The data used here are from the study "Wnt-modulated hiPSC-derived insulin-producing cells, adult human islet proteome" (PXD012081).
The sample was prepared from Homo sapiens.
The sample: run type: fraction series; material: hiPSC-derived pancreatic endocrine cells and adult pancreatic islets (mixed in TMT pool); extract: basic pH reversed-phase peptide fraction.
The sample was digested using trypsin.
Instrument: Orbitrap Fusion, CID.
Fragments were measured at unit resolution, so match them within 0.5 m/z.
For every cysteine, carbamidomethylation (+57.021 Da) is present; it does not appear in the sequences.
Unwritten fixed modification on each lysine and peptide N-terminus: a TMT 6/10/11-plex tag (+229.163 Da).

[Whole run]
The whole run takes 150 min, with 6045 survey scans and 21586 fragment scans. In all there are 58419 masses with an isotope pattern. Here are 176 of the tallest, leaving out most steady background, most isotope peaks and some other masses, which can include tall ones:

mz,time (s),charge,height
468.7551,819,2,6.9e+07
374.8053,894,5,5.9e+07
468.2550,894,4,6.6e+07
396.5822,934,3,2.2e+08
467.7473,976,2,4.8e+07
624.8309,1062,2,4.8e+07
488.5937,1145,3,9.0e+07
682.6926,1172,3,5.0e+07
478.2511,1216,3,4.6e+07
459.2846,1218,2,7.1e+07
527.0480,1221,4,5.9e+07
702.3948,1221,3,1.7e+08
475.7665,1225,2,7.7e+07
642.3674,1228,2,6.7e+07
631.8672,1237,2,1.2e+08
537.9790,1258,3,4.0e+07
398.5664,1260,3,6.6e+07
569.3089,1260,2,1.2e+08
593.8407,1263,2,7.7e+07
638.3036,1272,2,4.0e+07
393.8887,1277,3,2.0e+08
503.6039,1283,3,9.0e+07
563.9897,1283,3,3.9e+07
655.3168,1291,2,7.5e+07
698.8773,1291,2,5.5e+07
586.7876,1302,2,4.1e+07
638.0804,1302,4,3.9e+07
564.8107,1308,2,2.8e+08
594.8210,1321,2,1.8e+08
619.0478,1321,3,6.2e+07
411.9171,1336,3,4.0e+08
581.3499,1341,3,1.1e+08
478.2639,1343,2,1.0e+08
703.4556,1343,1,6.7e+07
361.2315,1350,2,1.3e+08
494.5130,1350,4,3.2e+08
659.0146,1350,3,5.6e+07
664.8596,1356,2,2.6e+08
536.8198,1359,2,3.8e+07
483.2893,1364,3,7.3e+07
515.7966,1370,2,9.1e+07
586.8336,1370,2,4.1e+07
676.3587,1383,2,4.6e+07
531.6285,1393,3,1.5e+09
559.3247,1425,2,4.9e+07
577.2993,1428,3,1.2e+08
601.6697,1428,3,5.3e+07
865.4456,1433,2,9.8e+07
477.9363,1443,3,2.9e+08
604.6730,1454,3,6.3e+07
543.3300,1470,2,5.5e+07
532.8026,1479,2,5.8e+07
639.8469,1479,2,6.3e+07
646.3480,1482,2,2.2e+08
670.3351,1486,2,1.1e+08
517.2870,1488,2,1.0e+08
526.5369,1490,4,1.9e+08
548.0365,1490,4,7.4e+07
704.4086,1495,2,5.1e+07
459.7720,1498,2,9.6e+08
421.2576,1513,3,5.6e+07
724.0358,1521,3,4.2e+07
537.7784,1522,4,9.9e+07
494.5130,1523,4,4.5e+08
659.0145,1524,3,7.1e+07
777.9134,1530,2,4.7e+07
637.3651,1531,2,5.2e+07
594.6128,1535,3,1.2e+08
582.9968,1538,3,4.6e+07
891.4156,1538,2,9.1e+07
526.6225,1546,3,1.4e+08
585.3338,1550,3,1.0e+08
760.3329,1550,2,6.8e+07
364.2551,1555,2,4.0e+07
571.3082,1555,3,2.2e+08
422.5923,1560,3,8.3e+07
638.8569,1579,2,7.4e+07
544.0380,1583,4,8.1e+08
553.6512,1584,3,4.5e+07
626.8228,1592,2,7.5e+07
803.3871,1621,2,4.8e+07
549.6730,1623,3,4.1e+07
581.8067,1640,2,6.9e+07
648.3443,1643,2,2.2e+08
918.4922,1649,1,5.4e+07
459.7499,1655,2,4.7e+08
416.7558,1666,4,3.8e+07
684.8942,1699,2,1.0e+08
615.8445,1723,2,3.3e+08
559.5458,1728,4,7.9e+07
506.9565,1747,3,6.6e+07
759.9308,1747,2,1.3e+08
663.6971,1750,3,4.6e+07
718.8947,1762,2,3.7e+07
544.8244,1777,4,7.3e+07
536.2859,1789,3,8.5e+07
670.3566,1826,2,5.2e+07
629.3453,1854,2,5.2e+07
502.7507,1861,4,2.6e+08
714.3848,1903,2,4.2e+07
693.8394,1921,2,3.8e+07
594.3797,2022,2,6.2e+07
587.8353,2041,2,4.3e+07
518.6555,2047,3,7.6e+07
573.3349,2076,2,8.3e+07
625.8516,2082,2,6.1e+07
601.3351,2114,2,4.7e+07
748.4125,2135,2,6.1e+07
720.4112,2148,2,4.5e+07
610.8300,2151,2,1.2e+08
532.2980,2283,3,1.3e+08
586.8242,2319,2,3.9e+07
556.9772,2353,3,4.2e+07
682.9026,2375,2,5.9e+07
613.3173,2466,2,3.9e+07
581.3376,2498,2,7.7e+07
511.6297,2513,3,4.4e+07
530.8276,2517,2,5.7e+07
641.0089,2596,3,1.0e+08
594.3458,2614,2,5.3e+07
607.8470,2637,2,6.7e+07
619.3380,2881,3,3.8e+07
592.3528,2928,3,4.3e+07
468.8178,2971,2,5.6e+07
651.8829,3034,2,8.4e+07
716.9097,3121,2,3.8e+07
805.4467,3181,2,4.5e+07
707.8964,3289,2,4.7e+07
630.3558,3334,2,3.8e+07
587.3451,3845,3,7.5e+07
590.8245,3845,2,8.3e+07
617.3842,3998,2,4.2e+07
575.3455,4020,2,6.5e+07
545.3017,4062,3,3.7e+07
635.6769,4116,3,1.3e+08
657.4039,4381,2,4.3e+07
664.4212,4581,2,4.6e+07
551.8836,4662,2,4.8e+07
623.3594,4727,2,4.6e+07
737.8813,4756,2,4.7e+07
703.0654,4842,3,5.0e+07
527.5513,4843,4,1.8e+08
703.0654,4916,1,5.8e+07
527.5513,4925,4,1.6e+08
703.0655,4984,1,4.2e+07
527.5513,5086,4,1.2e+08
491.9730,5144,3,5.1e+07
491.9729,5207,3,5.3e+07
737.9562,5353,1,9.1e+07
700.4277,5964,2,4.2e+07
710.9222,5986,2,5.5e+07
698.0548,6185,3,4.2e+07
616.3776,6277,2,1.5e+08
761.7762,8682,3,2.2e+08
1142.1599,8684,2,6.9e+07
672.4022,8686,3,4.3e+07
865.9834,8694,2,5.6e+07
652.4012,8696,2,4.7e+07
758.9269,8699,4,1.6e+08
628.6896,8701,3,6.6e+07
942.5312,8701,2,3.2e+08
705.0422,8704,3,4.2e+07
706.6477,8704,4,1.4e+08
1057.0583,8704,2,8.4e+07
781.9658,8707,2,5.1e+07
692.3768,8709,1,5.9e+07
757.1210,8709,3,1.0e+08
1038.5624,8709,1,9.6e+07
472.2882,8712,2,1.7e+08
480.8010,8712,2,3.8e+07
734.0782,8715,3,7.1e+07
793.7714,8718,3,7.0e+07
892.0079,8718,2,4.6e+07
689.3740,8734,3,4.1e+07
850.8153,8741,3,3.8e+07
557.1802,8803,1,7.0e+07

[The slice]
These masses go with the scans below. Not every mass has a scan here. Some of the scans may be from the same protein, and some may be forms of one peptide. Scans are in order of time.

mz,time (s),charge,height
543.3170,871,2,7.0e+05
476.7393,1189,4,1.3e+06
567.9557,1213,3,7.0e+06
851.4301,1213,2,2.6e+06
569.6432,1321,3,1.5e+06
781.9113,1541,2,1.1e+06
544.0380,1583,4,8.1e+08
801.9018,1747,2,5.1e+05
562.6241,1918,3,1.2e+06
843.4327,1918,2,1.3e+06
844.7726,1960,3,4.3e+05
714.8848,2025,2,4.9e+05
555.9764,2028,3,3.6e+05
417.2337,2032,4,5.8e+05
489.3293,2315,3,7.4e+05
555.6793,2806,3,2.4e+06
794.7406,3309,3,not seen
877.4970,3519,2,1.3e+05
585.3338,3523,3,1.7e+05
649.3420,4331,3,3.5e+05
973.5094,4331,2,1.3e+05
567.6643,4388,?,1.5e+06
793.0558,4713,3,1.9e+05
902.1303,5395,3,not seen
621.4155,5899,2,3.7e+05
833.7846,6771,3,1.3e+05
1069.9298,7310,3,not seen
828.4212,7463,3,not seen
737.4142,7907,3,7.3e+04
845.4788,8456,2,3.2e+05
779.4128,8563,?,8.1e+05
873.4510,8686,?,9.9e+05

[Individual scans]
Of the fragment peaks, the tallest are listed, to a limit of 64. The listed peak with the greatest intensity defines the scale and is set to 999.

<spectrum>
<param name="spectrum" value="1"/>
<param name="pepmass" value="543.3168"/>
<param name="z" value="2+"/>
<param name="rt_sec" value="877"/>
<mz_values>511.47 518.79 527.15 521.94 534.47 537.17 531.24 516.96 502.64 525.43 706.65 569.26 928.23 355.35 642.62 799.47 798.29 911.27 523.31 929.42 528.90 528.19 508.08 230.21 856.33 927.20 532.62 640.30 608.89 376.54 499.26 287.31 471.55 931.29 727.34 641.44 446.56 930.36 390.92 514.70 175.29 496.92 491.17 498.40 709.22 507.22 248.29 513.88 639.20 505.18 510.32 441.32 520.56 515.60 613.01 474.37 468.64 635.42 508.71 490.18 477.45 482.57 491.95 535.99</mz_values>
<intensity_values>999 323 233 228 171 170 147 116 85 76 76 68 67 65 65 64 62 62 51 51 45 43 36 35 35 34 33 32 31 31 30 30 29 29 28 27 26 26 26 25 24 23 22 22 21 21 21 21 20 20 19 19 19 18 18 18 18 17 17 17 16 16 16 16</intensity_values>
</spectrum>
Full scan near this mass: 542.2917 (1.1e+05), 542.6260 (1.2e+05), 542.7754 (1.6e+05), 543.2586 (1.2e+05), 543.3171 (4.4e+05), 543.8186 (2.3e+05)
Hits:
1) THTATGIR: 45%
Source protein: Integrin alpha-M (ITGAM, P11215), if the peptide is right
Matched peaks: y5-18 (499.26), y5 (516.96), prec-18^2 (534.47), b3 (569.26), b4 (640.30), b6 (798.29), b7 (911.27)

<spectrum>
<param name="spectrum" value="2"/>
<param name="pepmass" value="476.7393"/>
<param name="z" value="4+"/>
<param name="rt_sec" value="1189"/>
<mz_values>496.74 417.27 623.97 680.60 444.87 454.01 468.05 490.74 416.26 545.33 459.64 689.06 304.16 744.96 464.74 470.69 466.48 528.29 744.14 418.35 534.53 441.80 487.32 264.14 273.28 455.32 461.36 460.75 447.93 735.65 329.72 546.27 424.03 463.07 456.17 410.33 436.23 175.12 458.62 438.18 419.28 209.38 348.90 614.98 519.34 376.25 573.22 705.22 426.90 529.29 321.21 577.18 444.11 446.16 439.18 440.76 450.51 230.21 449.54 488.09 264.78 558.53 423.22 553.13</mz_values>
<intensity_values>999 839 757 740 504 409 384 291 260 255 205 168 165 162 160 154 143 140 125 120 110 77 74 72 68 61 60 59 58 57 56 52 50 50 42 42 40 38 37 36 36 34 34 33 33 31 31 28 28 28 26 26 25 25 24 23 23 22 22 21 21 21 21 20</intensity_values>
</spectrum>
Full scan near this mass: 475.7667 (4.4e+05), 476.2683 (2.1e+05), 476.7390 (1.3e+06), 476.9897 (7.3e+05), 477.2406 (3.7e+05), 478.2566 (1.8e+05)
Hits: no peptide assigned

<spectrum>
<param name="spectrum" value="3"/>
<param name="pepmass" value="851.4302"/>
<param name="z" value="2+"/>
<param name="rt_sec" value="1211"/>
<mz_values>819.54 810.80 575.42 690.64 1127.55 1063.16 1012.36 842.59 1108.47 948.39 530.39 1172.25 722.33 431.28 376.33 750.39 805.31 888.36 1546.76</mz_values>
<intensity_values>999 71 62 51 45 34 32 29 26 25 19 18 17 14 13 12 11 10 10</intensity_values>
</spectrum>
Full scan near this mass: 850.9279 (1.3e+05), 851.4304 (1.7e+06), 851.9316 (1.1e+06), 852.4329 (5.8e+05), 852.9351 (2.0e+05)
Hits:
1) NSVGYM[+15.9949]DDQAK: 99%
Source protein: Collagen alpha-2(V) chain (COL5A2, P05997)
Matched peaks: y1 (376.33), b2 (431.28), b3 (530.39), y3 (575.42), b5 (750.39), prec-18^2 (842.59), b7 (1012.36), b8 (1127.55)

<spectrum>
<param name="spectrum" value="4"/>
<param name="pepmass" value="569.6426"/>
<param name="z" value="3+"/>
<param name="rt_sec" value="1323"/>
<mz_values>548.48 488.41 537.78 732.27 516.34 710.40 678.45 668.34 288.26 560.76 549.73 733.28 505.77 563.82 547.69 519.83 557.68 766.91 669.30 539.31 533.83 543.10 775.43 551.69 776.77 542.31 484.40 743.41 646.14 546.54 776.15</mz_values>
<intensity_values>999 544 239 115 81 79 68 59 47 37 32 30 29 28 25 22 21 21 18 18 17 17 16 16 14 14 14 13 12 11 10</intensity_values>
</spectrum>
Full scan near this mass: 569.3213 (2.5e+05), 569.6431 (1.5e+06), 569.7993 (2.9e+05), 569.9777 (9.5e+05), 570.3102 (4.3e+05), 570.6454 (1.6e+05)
Hits:
1) EKGSDPAM[+15.9949]ELR: 90%
Source protein: Paired amphipathic helix protein Sin3b (SIN3B, O75182)
Matched peaks: y2 (288.26), b5^2 (488.41), b9^2 (710.40), y6 (732.27), y6 M+1 (733.28), b10^2 (766.91)

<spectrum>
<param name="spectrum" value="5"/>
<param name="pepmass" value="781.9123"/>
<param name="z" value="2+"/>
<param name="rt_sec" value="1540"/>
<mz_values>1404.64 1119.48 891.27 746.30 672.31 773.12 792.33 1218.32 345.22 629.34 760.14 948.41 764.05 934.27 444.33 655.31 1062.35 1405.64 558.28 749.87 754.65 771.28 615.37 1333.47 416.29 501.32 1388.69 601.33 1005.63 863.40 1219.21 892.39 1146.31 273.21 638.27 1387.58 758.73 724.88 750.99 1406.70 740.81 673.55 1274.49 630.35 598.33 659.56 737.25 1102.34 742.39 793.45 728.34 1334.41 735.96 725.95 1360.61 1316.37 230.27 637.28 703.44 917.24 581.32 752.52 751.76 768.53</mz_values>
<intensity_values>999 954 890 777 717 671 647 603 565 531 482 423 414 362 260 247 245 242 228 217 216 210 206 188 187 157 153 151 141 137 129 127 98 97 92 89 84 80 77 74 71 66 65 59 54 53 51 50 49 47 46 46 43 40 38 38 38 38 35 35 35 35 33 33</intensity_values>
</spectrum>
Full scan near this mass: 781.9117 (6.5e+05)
Hits:
1) DVGGAYVGPTQNR: 99%
Source protein: Amine oxidase [flavin-containing] A (MAOA, P21397)
Matched peaks: b1 (345.22), a2 (416.29), b2 (444.33), b3 (501.32), b4 (558.28), y5-17 (598.33), a5 (601.33), y5 (615.37), b5 (629.34), b5 M+1 (630.35), y6-17 (655.31), y6 (672.31), y7 (771.28), prec-18^2 (773.12), b6 (792.33), b6 M+1 (793.45), a7 (863.40), b7 (891.27), b7 M+1 (892.39), y8-17 (917.24), y8 (934.27), b8 (948.41), y9 (1005.63), y10 (1062.35), y11-17 (1102.34), y11 (1119.48), b10 (1146.31), y12 (1218.32), y12 M+1 (1219.21), b11 (1274.49), a12 (1360.61), b12 (1388.69)

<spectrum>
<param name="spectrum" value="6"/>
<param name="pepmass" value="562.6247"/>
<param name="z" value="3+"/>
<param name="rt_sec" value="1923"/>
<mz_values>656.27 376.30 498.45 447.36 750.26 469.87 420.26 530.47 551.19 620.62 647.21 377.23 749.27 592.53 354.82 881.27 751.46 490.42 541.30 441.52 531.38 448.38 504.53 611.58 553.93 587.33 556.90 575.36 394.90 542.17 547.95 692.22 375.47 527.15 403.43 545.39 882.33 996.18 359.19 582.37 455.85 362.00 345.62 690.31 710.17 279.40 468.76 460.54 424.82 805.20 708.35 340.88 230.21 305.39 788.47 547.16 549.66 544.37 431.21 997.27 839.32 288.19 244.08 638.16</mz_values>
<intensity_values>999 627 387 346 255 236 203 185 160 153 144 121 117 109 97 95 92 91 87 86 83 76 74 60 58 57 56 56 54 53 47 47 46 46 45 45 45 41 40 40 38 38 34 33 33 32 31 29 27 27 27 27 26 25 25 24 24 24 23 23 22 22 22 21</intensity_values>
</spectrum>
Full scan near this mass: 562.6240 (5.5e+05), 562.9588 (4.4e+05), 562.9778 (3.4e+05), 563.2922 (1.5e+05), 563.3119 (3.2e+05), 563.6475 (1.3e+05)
Compared with scan 3, the neutral mass is about 15.99 Da lighter. The peaks in common include that scan's b2, b3, b5, y1 and y3.
Hits:
1) NSVGYMDDQAK: 99%
Source protein: Collagen alpha-2(V) chain (COL5A2, P05997)
Matched peaks: y1 (376.30), y1 M+1 (377.23), b2 (431.21), b6^2 (441.52), y2 (447.36), y2 M+1 (448.38), y6^2 (468.76), b7^2 (498.45), b3 (530.47), b3 M+1 (531.38), y7-18^2 (541.30), y3 (575.36), b4 (587.33), b9^2 (620.62), b10-18^2 or b10-17^2 (647.21), b10^2 (656.27), y4 (690.31), b5 (750.26), b6 (881.27), b6 M+1 (882.33)

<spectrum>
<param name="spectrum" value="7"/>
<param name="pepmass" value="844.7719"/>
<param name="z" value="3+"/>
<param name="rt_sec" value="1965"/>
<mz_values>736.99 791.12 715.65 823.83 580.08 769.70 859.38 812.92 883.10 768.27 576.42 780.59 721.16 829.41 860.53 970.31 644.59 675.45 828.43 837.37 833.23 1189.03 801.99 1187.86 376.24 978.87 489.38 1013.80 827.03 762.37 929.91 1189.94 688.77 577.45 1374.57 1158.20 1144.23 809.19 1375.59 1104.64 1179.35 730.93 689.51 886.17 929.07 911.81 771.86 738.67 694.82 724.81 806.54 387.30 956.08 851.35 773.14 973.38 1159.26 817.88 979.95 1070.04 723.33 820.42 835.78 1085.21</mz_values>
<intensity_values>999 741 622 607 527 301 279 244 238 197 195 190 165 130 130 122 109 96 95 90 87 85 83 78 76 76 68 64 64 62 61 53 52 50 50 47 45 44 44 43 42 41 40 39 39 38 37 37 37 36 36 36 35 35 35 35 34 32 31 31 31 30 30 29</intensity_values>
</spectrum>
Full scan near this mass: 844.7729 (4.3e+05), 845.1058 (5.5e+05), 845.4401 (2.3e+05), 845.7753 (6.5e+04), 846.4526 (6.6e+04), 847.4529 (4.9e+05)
Hits:
1) SRGGGEGNVDETGNNPSVSLK: 99%
Source protein: Transcriptional regulator ATRX (ATRX, P46100)
Matched peaks: y1 (376.24), b6^2 (387.30), y2 (489.38), y3 (576.42), y3 M+1 (577.45), b10^2 (580.08), b11^2 (644.59), y4 (675.45), b12^2 (694.82), b13^2 (723.33), b14^2 (780.59), b15-18^2 (828.43), b15^2 (837.37), y6 (859.38), y6 M+1 (860.53), b18^2 (978.87), b20-18^2 (1070.04)

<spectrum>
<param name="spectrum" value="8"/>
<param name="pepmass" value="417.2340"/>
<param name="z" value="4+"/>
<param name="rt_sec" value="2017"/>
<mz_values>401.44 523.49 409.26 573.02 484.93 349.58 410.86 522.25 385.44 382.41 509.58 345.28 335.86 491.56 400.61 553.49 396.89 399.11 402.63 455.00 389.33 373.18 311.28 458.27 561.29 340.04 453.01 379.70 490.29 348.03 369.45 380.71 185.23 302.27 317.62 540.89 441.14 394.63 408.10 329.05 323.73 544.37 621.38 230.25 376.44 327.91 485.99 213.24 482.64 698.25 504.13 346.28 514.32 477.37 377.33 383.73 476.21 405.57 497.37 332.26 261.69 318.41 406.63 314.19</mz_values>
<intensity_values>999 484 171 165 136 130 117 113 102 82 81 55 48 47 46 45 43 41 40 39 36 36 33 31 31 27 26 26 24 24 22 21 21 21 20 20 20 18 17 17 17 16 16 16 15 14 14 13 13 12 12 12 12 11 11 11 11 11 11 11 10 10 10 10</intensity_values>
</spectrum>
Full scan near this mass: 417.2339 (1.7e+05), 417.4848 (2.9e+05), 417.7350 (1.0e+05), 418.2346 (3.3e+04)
Hits:
1) M[+15.9949]LAHPLHVISM[+15.9949]R: 99%
Source protein: Mitochondrial carrier homolog 1 (MTCH1, Q9NZJ7)
Matched peaks: b7^3 or b4^2 (349.58), y6^2 (379.70), b8^3 (382.41), y3 (409.26), b6^2 (455.00), y8^2 (484.93), b2 (490.29), y4 (522.25), b7^2 (523.49), y9^2 (553.49), b3 (561.29), b8^2 (573.02)

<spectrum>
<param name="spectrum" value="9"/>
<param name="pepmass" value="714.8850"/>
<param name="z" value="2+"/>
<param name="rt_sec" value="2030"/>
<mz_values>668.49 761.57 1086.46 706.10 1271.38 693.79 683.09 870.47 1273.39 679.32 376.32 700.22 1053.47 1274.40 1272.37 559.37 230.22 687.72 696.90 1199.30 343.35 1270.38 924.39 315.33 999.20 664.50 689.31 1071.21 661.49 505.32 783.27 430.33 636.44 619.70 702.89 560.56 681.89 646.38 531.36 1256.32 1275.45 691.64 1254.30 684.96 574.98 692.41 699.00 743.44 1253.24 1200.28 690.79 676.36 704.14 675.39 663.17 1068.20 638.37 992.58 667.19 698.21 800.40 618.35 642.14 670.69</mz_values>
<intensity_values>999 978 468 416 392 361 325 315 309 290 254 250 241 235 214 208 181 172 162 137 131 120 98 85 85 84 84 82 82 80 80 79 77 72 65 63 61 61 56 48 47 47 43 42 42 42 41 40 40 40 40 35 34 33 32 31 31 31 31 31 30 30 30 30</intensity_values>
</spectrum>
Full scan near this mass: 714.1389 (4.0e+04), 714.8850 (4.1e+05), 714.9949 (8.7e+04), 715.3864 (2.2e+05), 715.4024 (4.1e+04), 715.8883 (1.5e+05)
Hits:
1) LSESDYEK: 99%
Source protein: Centromere protein F (CENPF, P49454)
Matched peaks: a1 (315.33), b1 (343.35), y1 (376.32), b2 (430.33), y2 (505.32), a3 (531.36), b3 (559.37), b3 M+1 (560.56), a4 (618.35), b4 (646.38), y3 (668.49), prec-18^2 (706.10), b5-18 (743.44), b5 (761.57), y5 (870.47), b6 (924.39), b7 (1053.47), y7 (1086.46)

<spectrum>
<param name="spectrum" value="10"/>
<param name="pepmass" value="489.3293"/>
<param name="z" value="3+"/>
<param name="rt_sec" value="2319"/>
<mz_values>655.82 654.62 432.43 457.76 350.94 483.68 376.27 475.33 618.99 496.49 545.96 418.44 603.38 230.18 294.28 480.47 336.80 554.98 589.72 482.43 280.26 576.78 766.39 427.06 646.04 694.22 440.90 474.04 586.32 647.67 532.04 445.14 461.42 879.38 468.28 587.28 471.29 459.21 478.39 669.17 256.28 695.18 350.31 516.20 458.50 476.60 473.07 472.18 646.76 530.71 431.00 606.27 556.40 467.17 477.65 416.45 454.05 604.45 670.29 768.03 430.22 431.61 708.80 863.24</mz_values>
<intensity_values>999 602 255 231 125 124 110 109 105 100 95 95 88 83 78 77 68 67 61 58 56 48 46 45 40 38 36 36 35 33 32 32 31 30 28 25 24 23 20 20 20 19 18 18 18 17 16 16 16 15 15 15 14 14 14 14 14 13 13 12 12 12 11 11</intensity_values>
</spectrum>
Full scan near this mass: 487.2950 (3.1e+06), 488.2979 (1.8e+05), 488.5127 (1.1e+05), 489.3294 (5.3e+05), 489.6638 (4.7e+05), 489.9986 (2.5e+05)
Hits:
1) KSFLGVK: 70%
2) KSFIGVK: 15%
Leucine and isoleucine cannot be told apart here.
Source protein: Paired amphipathic helix protein Sin3b (SIN3B, O75182) (or a close relative)
Matched peaks (top candidate): b1^2 (294.28), y1 (376.27), y2 (475.33), prec-18^3 (483.68), b5^2 (496.49), b6^2 (545.96)

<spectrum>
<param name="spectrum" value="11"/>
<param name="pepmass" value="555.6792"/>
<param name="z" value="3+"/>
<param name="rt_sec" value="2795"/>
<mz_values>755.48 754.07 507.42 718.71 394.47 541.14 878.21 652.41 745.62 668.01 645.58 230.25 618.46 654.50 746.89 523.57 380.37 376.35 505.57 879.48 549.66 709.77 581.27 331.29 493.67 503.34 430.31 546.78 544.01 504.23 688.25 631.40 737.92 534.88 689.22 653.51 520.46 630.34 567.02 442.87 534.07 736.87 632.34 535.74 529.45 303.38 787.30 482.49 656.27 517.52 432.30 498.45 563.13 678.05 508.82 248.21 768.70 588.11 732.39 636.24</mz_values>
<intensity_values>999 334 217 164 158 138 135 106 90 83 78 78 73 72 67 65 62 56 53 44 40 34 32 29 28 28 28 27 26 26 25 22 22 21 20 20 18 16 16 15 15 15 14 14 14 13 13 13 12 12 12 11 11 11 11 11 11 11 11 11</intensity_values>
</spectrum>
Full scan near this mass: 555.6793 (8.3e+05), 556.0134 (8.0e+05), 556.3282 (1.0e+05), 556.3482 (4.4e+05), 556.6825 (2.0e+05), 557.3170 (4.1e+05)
Hits:
1) TVKPEFEK: 99%
Source protein: Atrial natriuretic peptide receptor 3 (NPR3, P17342)
Matched peaks: b1 (331.29), y1 (376.35), b3^2 (394.47), b2 (430.31), b5^2 (507.42), y6^2 (618.46), b7^2 (645.58), y3 (652.41), y3 M+1 (653.51), y7^2 (668.01)

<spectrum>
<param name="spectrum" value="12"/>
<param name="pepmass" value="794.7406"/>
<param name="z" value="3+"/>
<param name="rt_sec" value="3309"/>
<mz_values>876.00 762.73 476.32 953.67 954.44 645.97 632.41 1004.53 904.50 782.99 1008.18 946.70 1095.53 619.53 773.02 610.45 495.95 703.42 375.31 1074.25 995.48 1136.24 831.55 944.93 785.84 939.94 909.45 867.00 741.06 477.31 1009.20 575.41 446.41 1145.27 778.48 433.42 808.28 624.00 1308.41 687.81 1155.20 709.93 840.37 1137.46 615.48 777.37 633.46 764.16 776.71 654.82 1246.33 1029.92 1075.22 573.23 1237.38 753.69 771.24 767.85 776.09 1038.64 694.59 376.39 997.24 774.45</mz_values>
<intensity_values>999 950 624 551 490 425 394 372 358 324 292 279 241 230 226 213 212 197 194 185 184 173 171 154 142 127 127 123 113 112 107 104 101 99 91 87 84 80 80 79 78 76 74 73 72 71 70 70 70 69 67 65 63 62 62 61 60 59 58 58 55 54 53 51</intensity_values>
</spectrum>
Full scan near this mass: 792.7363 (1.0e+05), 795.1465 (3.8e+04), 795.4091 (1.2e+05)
Hits:
1) GSPSSYTVQTAQDQAGVTSIR: 99%
Source protein: Unconventional myosin-XIX (MYO19, Q96H55)
Matched peaks: y3 (375.31), y3 M+1 (376.39), y4 (476.32), y4 M+1 (477.31), y5 (575.41), b10-18^2 (610.45), b10^2 (619.53), y12^2 (624.00), y6 (632.41), y6 M+1 (633.46), b11-18^2 (645.97), b11^2 (654.82), y13^2 (687.81), y7 (703.42), b12-18^2 (709.93), y8 (831.55), b14^2 (840.37), b15-18^2 (867.00), b15^2 (876.00), b16^2 (904.50), b7 (909.45), b17-18^2 (944.93), b18-18^2 (995.48), b18^2 (1004.53), b20-18^2 (1095.53)

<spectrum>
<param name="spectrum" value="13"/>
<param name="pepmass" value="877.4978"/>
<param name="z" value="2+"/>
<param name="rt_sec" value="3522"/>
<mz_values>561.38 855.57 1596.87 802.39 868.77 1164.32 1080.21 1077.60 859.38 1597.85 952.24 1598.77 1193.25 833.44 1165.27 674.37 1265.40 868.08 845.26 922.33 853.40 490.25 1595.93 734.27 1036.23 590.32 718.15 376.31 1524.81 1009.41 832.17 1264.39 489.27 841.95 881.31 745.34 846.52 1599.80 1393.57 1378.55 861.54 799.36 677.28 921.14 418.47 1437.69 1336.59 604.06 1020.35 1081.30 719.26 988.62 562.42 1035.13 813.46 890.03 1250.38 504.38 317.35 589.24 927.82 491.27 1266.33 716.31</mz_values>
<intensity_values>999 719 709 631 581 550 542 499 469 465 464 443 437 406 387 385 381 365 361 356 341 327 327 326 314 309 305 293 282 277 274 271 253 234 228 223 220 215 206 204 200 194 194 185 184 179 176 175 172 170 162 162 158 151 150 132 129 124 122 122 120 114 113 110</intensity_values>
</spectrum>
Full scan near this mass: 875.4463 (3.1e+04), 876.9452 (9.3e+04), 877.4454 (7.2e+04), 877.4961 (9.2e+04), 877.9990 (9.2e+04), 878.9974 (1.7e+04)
Hits:
1) STATSGFAGAIGQK: 99%
Source protein: Peroxisomal multifunctional enzyme type 2 (HSD17B4, P51659)
Matched peaks: y1 (376.31), b3 (489.27), y2 (504.38), y3 (561.38), y3 M+1 (562.42), b4 (590.32), y4 (674.37), b5 (677.28), b6-18 (716.31), b6 (734.27), y5 (745.34), y6 (802.39), prec-18^2 (868.08), b7 (881.31), b8 (952.24), b9 (1009.41), y8 (1020.35), y9 (1077.60), b10 (1080.21), b10 M+1 (1081.30), y10 (1164.32), y10 M+1 (1165.27), b11 (1193.25), b12 (1250.38), y11 (1265.40), y11 M+1 (1266.33), y12 (1336.59), b13 (1378.55), y13 (1437.69)

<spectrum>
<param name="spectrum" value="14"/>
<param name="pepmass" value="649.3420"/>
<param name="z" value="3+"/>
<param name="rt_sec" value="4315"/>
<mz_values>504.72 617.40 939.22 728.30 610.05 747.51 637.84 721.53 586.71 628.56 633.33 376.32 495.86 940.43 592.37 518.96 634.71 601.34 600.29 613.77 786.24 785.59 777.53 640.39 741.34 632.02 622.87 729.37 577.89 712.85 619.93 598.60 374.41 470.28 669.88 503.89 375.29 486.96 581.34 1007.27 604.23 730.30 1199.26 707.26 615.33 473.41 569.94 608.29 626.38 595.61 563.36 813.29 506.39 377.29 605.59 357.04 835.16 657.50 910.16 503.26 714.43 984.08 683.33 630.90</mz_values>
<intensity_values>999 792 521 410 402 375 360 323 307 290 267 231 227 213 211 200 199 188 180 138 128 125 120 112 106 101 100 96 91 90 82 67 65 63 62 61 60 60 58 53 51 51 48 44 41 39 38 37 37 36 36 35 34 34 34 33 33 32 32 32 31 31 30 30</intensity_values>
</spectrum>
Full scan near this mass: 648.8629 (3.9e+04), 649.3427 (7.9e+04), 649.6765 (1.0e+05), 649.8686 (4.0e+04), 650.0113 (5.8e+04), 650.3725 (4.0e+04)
Hits:
1) TSYFPNPYNQEK: 99%
Source protein: Secretogranin-2 (SCG2, P13521)
Matched peaks: y1 (376.32), y1 M+1 (377.29), b6^2 (470.28), y6^2 (504.72), b7^2 (518.96), b3-18 (563.36), b3 (581.34), b8^2 (600.29), y8^2 (610.05), y3-18 (615.33), y3 (633.33), b9^2 (657.50), y9^2 (683.33), b10^2 (721.53), b4 (728.30), b4 M+1 (729.37), y4 (747.51), b11^2 (786.24), b6 (939.22)

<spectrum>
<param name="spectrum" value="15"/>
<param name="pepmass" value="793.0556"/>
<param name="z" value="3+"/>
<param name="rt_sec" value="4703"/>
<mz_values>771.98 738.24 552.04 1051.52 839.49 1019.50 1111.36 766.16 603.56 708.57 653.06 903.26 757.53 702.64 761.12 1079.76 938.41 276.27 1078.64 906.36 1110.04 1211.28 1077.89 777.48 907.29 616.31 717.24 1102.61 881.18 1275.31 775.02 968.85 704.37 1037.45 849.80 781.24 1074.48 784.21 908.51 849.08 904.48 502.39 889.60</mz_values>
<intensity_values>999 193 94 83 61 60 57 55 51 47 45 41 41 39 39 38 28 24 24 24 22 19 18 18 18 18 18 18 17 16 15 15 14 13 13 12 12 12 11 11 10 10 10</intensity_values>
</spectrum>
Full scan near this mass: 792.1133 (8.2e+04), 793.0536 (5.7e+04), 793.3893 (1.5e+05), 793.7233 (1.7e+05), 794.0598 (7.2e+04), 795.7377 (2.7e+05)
Hits:
1) FM[+15.9949]YTDWADKENPETR: 90%
Source protein: Neuroligin-4, X-linked (NLGN4X, Q8N0W4) (or a close relative)
Matched peaks: y2 (276.27), y7^2 (552.04), y10^2 (738.24), b5 (903.26), b11^2 (938.41), b13^2 (1051.52), y7 (1102.61)

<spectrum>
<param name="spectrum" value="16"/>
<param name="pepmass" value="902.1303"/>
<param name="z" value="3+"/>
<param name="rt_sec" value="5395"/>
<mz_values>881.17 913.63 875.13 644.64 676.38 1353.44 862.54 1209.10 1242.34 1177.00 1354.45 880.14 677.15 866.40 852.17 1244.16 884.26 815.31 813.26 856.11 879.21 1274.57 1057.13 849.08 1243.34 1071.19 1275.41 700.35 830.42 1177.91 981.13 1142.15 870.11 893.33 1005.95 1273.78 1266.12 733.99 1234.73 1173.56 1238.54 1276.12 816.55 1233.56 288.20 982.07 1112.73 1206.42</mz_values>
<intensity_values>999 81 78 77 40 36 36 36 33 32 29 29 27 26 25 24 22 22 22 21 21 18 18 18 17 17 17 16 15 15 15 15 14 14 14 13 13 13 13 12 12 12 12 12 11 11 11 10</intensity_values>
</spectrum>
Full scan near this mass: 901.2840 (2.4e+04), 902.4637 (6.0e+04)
Hits:
1) ETFSSAEGTVDKDTTIM[+15.9949]ELR: 99%
Source protein: Transcriptional regulator ATRX (ATRX, P46100)
Matched peaks: b6 (852.17), b12^2 (856.11), y13^2 (862.54), y7 (879.21), b13^2 (913.63), b18^2 (1209.10), b11 (1353.44), b11 M+1 (1354.45)

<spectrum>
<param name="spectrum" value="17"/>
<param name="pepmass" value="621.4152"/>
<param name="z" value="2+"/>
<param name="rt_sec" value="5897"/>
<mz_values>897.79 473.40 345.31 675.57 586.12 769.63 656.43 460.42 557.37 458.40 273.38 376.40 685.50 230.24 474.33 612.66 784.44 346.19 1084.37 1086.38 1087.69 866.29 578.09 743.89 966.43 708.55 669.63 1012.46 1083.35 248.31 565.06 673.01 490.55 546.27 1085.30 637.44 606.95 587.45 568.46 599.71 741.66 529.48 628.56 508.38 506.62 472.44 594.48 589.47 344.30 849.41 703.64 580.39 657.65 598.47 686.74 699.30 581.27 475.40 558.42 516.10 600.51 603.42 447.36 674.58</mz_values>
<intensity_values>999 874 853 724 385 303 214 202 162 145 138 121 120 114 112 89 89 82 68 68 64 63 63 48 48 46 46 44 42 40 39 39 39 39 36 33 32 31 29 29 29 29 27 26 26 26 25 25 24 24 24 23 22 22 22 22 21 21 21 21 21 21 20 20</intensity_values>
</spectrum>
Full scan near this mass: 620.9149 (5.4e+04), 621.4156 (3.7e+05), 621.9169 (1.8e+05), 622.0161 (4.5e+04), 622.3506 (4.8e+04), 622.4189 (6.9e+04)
Hits:
1) N[+0.9840]LVVIPK: 99%
Source protein: Aldo-keto reductase family 1 member B1 (AKR1B1, P15121)
Matched peaks: b1 (345.31), y1 (376.40), b2 (458.40), y2 (473.40), y2 M+1 (474.33), a3 (529.48), b3 (557.37), b3 M+1 (558.42), y3-18 (568.46), y3 (586.12), prec-18^2 (612.66), b4 (656.43), y4 (685.50), b5 (769.63), y5 (784.44), y6 (897.79)

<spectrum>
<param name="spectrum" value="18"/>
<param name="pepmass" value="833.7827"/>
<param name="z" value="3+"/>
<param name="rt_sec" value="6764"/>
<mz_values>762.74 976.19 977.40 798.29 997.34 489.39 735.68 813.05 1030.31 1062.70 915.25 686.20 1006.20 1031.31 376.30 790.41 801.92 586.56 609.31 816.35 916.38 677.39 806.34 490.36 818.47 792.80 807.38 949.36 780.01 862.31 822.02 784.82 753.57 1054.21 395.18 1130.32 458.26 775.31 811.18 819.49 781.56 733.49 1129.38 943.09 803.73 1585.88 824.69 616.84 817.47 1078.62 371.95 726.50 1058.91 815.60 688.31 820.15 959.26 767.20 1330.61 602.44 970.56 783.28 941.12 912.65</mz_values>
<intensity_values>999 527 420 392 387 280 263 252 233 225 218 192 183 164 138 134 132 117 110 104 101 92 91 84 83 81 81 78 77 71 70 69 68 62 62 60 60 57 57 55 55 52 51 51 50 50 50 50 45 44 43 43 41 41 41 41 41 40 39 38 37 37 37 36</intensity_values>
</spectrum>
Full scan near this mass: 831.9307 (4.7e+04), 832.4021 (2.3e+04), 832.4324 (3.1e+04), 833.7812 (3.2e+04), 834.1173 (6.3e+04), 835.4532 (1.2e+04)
Hits:
1) VNSASSSNPPAEVDPDTILK: 99%
Source protein: Polymerase delta-interacting protein 3 (POLDIP3, Q9BY77)
Matched peaks: y1 (376.30), y6^2 (458.26), y2 (489.39), y2 M+1 (490.36), y3 (602.44), b12^2 or y4-17 (686.20), b5 (688.31), b13^2 (735.68), y12^2 (762.74), b6 (775.31), b14^2 (792.80), y5 (818.47), b7 (862.31), y6 (915.25), y6 M+1 (916.38), b17^2 (949.36), b8-17 (959.26), b8 (976.19), b18-18^2 (997.34), b18^2 (1006.20), y7 (1030.31), y7 M+1 (1031.31), b19^2 (1062.70), y8 (1129.38)

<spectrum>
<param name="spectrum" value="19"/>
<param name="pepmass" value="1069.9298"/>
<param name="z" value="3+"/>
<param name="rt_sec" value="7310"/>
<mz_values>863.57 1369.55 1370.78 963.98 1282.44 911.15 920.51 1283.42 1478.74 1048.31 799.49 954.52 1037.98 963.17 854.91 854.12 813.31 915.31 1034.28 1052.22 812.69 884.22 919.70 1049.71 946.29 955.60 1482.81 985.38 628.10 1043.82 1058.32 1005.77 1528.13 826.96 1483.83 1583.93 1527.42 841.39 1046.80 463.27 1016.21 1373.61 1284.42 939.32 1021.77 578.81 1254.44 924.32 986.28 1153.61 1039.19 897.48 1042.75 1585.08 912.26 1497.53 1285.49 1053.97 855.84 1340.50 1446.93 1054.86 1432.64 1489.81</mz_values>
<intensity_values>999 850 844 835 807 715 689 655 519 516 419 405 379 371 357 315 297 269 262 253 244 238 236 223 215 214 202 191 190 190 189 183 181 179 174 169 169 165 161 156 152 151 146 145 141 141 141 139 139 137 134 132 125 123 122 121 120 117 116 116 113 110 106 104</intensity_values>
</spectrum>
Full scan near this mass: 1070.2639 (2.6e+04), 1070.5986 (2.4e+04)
Hits:
1) SLKQPLEQNQTISPLSTYEESK: 90%
Source protein: Zinc finger protein 148 (ZNF148, Q9UQR1)
Matched peaks: y2 (463.27), b10^2 (812.69), b11^2 (863.57), y5 (884.22), b4-18 (897.48), b4 (915.31), b12^2 (920.51), b13-18^2 (954.52), b13^2 (963.98), y6 (985.38), y6 M+1 (986.28), b17-18^2 (1153.61), b7 (1254.44), y9 (1282.44), y9 M+1 (1283.42), y10 (1369.55), b20^2 (1373.61), b9-18 (1478.74)

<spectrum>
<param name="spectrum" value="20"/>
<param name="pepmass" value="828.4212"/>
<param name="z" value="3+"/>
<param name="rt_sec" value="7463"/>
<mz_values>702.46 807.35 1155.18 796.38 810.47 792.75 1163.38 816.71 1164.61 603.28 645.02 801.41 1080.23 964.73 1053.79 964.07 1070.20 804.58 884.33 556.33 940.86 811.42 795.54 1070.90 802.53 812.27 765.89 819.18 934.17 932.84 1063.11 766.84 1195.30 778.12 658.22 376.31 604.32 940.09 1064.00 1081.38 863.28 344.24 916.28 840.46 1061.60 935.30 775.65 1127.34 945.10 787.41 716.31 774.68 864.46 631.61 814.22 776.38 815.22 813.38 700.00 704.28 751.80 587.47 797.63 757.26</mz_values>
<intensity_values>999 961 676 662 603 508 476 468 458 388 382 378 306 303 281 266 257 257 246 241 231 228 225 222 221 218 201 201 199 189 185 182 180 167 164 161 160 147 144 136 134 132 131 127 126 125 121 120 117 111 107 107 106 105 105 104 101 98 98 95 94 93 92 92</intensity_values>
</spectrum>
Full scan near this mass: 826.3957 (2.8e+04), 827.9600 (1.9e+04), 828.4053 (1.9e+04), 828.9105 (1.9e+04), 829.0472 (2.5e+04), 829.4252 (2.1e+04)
Hits:
1) NPDFLKDDFEGQLESDR: 95%
Source protein: Reelin (RELN, P78509)
Matched peaks: b1 (344.24), b3 (556.33), b6^2 (587.47), b7^2 (645.02), b8^2 (702.46), b9^2 (776.38), y7-17 (787.41), y7 (804.58), b5 (816.71), b10^2 (840.46), y14^2 (964.73), y16^2 (1070.90), b16^2 (1155.18)

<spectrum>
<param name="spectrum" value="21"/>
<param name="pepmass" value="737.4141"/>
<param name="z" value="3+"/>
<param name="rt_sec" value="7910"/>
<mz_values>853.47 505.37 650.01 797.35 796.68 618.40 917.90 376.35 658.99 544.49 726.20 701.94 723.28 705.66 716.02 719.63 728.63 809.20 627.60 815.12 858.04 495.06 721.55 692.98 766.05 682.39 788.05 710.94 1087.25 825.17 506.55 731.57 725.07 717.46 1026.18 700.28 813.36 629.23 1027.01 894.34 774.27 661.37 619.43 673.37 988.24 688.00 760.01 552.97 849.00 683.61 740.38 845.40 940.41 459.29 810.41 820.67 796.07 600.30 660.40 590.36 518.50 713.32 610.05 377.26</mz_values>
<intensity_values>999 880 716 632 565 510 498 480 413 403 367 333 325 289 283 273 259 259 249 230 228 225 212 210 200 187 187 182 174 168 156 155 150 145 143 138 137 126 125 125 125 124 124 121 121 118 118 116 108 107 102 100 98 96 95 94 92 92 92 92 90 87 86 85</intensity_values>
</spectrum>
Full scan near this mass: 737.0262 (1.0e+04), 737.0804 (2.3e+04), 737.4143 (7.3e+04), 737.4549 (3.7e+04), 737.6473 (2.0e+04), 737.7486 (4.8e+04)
Hits:
1) AQQMTGAAVQTYLLEK: 99%
Source protein: Unconventional myosin-XIX (MYO19, Q96H55)
Matched peaks: y1 (376.35), y1 M+1 (377.26), b8^2 (495.06), y2 (505.37), y2 M+1 (506.55), b9^2 (544.49), y3 (618.40), y3 M+1 (619.43), b11-18^2 (650.01), b11^2 (658.99), y4 (731.57), b12^2 (740.38), b13^2 (797.35), b14^2 (853.47), b15^2 (917.90)

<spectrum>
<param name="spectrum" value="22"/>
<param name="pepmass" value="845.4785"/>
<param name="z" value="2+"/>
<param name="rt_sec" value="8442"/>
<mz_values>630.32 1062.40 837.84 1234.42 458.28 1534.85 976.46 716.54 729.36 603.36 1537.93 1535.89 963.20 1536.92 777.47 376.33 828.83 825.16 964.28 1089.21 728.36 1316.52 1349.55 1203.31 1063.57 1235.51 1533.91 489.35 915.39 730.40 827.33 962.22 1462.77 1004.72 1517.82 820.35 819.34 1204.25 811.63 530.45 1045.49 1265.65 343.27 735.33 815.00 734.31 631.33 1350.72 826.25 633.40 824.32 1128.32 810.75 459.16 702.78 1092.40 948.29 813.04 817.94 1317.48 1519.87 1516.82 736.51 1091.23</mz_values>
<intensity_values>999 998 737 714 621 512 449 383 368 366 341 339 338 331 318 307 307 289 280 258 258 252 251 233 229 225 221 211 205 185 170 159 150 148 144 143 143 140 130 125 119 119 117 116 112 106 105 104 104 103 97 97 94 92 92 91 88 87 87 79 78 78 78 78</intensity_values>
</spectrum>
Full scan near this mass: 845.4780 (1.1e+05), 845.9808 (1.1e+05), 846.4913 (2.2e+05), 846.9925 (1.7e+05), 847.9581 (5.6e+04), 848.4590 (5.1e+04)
Hits:
1) GNYGLLDQIQALR: 55%
Source protein: Neuroligin-4, X-linked (NLGN4X, Q8N0W4) (or a close relative), if the peptide is right
Matched peaks: b4-18 (603.36), b5-18 (716.54), y6 (728.36), b5 (734.31)

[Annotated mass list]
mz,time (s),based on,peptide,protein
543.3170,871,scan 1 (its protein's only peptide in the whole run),THTATGIR (only a guess),"ITGAM, if the peptide is right (rests on one peptide)"
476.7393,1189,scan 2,no label,-
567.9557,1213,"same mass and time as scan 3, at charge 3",NSVGYM[+15.9949]DDQAK,COL5A2
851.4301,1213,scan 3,NSVGYM[+15.9949]DDQAK,COL5A2
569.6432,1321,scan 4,EKGSDPAM[+15.9949]ELR,SIN3B
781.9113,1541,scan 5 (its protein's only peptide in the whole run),DVGGAYVGPTQNR,MAOA (rests on one peptide)
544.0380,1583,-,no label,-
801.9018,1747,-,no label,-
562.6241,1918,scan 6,NSVGYMDDQAK,COL5A2
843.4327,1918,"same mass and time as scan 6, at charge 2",NSVGYMDDQAK,COL5A2
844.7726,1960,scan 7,SRGGGEGNVDETGNNPSVSLK,ATRX
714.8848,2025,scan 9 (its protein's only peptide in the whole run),LSESDYEK,CENPF (rests on one peptide)
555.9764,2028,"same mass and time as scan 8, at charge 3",M[+15.9949]LAHPLHVISM[+15.9949]R,MTCH1
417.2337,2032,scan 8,M[+15.9949]LAHPLHVISM[+15.9949]R,MTCH1
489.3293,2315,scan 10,KSFLGVK (I or L uncertain),SIN3B (or a close relative)
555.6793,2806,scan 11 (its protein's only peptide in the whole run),TVKPEFEK,NPR3 (rests on one peptide)
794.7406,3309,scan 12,GSPSSYTVQTAQDQAGVTSIR,MYO19
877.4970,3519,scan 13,STATSGFAGAIGQK,HSD17B4
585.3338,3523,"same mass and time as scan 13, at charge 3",STATSGFAGAIGQK,HSD17B4
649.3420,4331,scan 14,TSYFPNPYNQEK,SCG2
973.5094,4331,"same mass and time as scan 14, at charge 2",TSYFPNPYNQEK,SCG2
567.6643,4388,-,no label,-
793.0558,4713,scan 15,FM[+15.9949]YTDWADKENPETR,NLGN4X (or a close relative)
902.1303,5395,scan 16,ETFSSAEGTVDKDTTIM[+15.9949]ELR,ATRX
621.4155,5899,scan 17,N[+0.9840]LVVIPK,AKR1B1
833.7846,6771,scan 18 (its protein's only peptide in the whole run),VNSASSSNPPAEVDPDTILK,POLDIP3 (rests on one peptide)
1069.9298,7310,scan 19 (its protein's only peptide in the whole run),SLKQPLEQNQTISPLSTYEESK,ZNF148 (rests on one peptide)
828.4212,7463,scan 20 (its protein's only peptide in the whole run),NPDFLKDDFEGQLESDR,RELN (rests on one peptide)
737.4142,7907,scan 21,AQQMTGAAVQTYLLEK,MYO19
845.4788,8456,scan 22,GNYGLLDQIQALR (uncertain),"NLGN4X (or a close relative), if the peptide is right"
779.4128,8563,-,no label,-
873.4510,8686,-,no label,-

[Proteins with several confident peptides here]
- Scans 4 and 10: 2 peptides of Paired amphipathic helix protein Sin3b (SIN3B, O75182). These scans cover residues 363-369 and 825-835 of its 1162 residues. 1 of the peptides could also come from a close relative.
- Scans 7 and 16: 2 peptides of Transcriptional regulator ATRX (ATRX, P46100). These scans cover residues 886-905 and 1962-1982 of its 2492 residues.
- Scans 12 and 21: 2 peptides of Unconventional myosin-XIX (MYO19, Q96H55). These scans cover residues 207-222 and 895-915 of its 970 residues.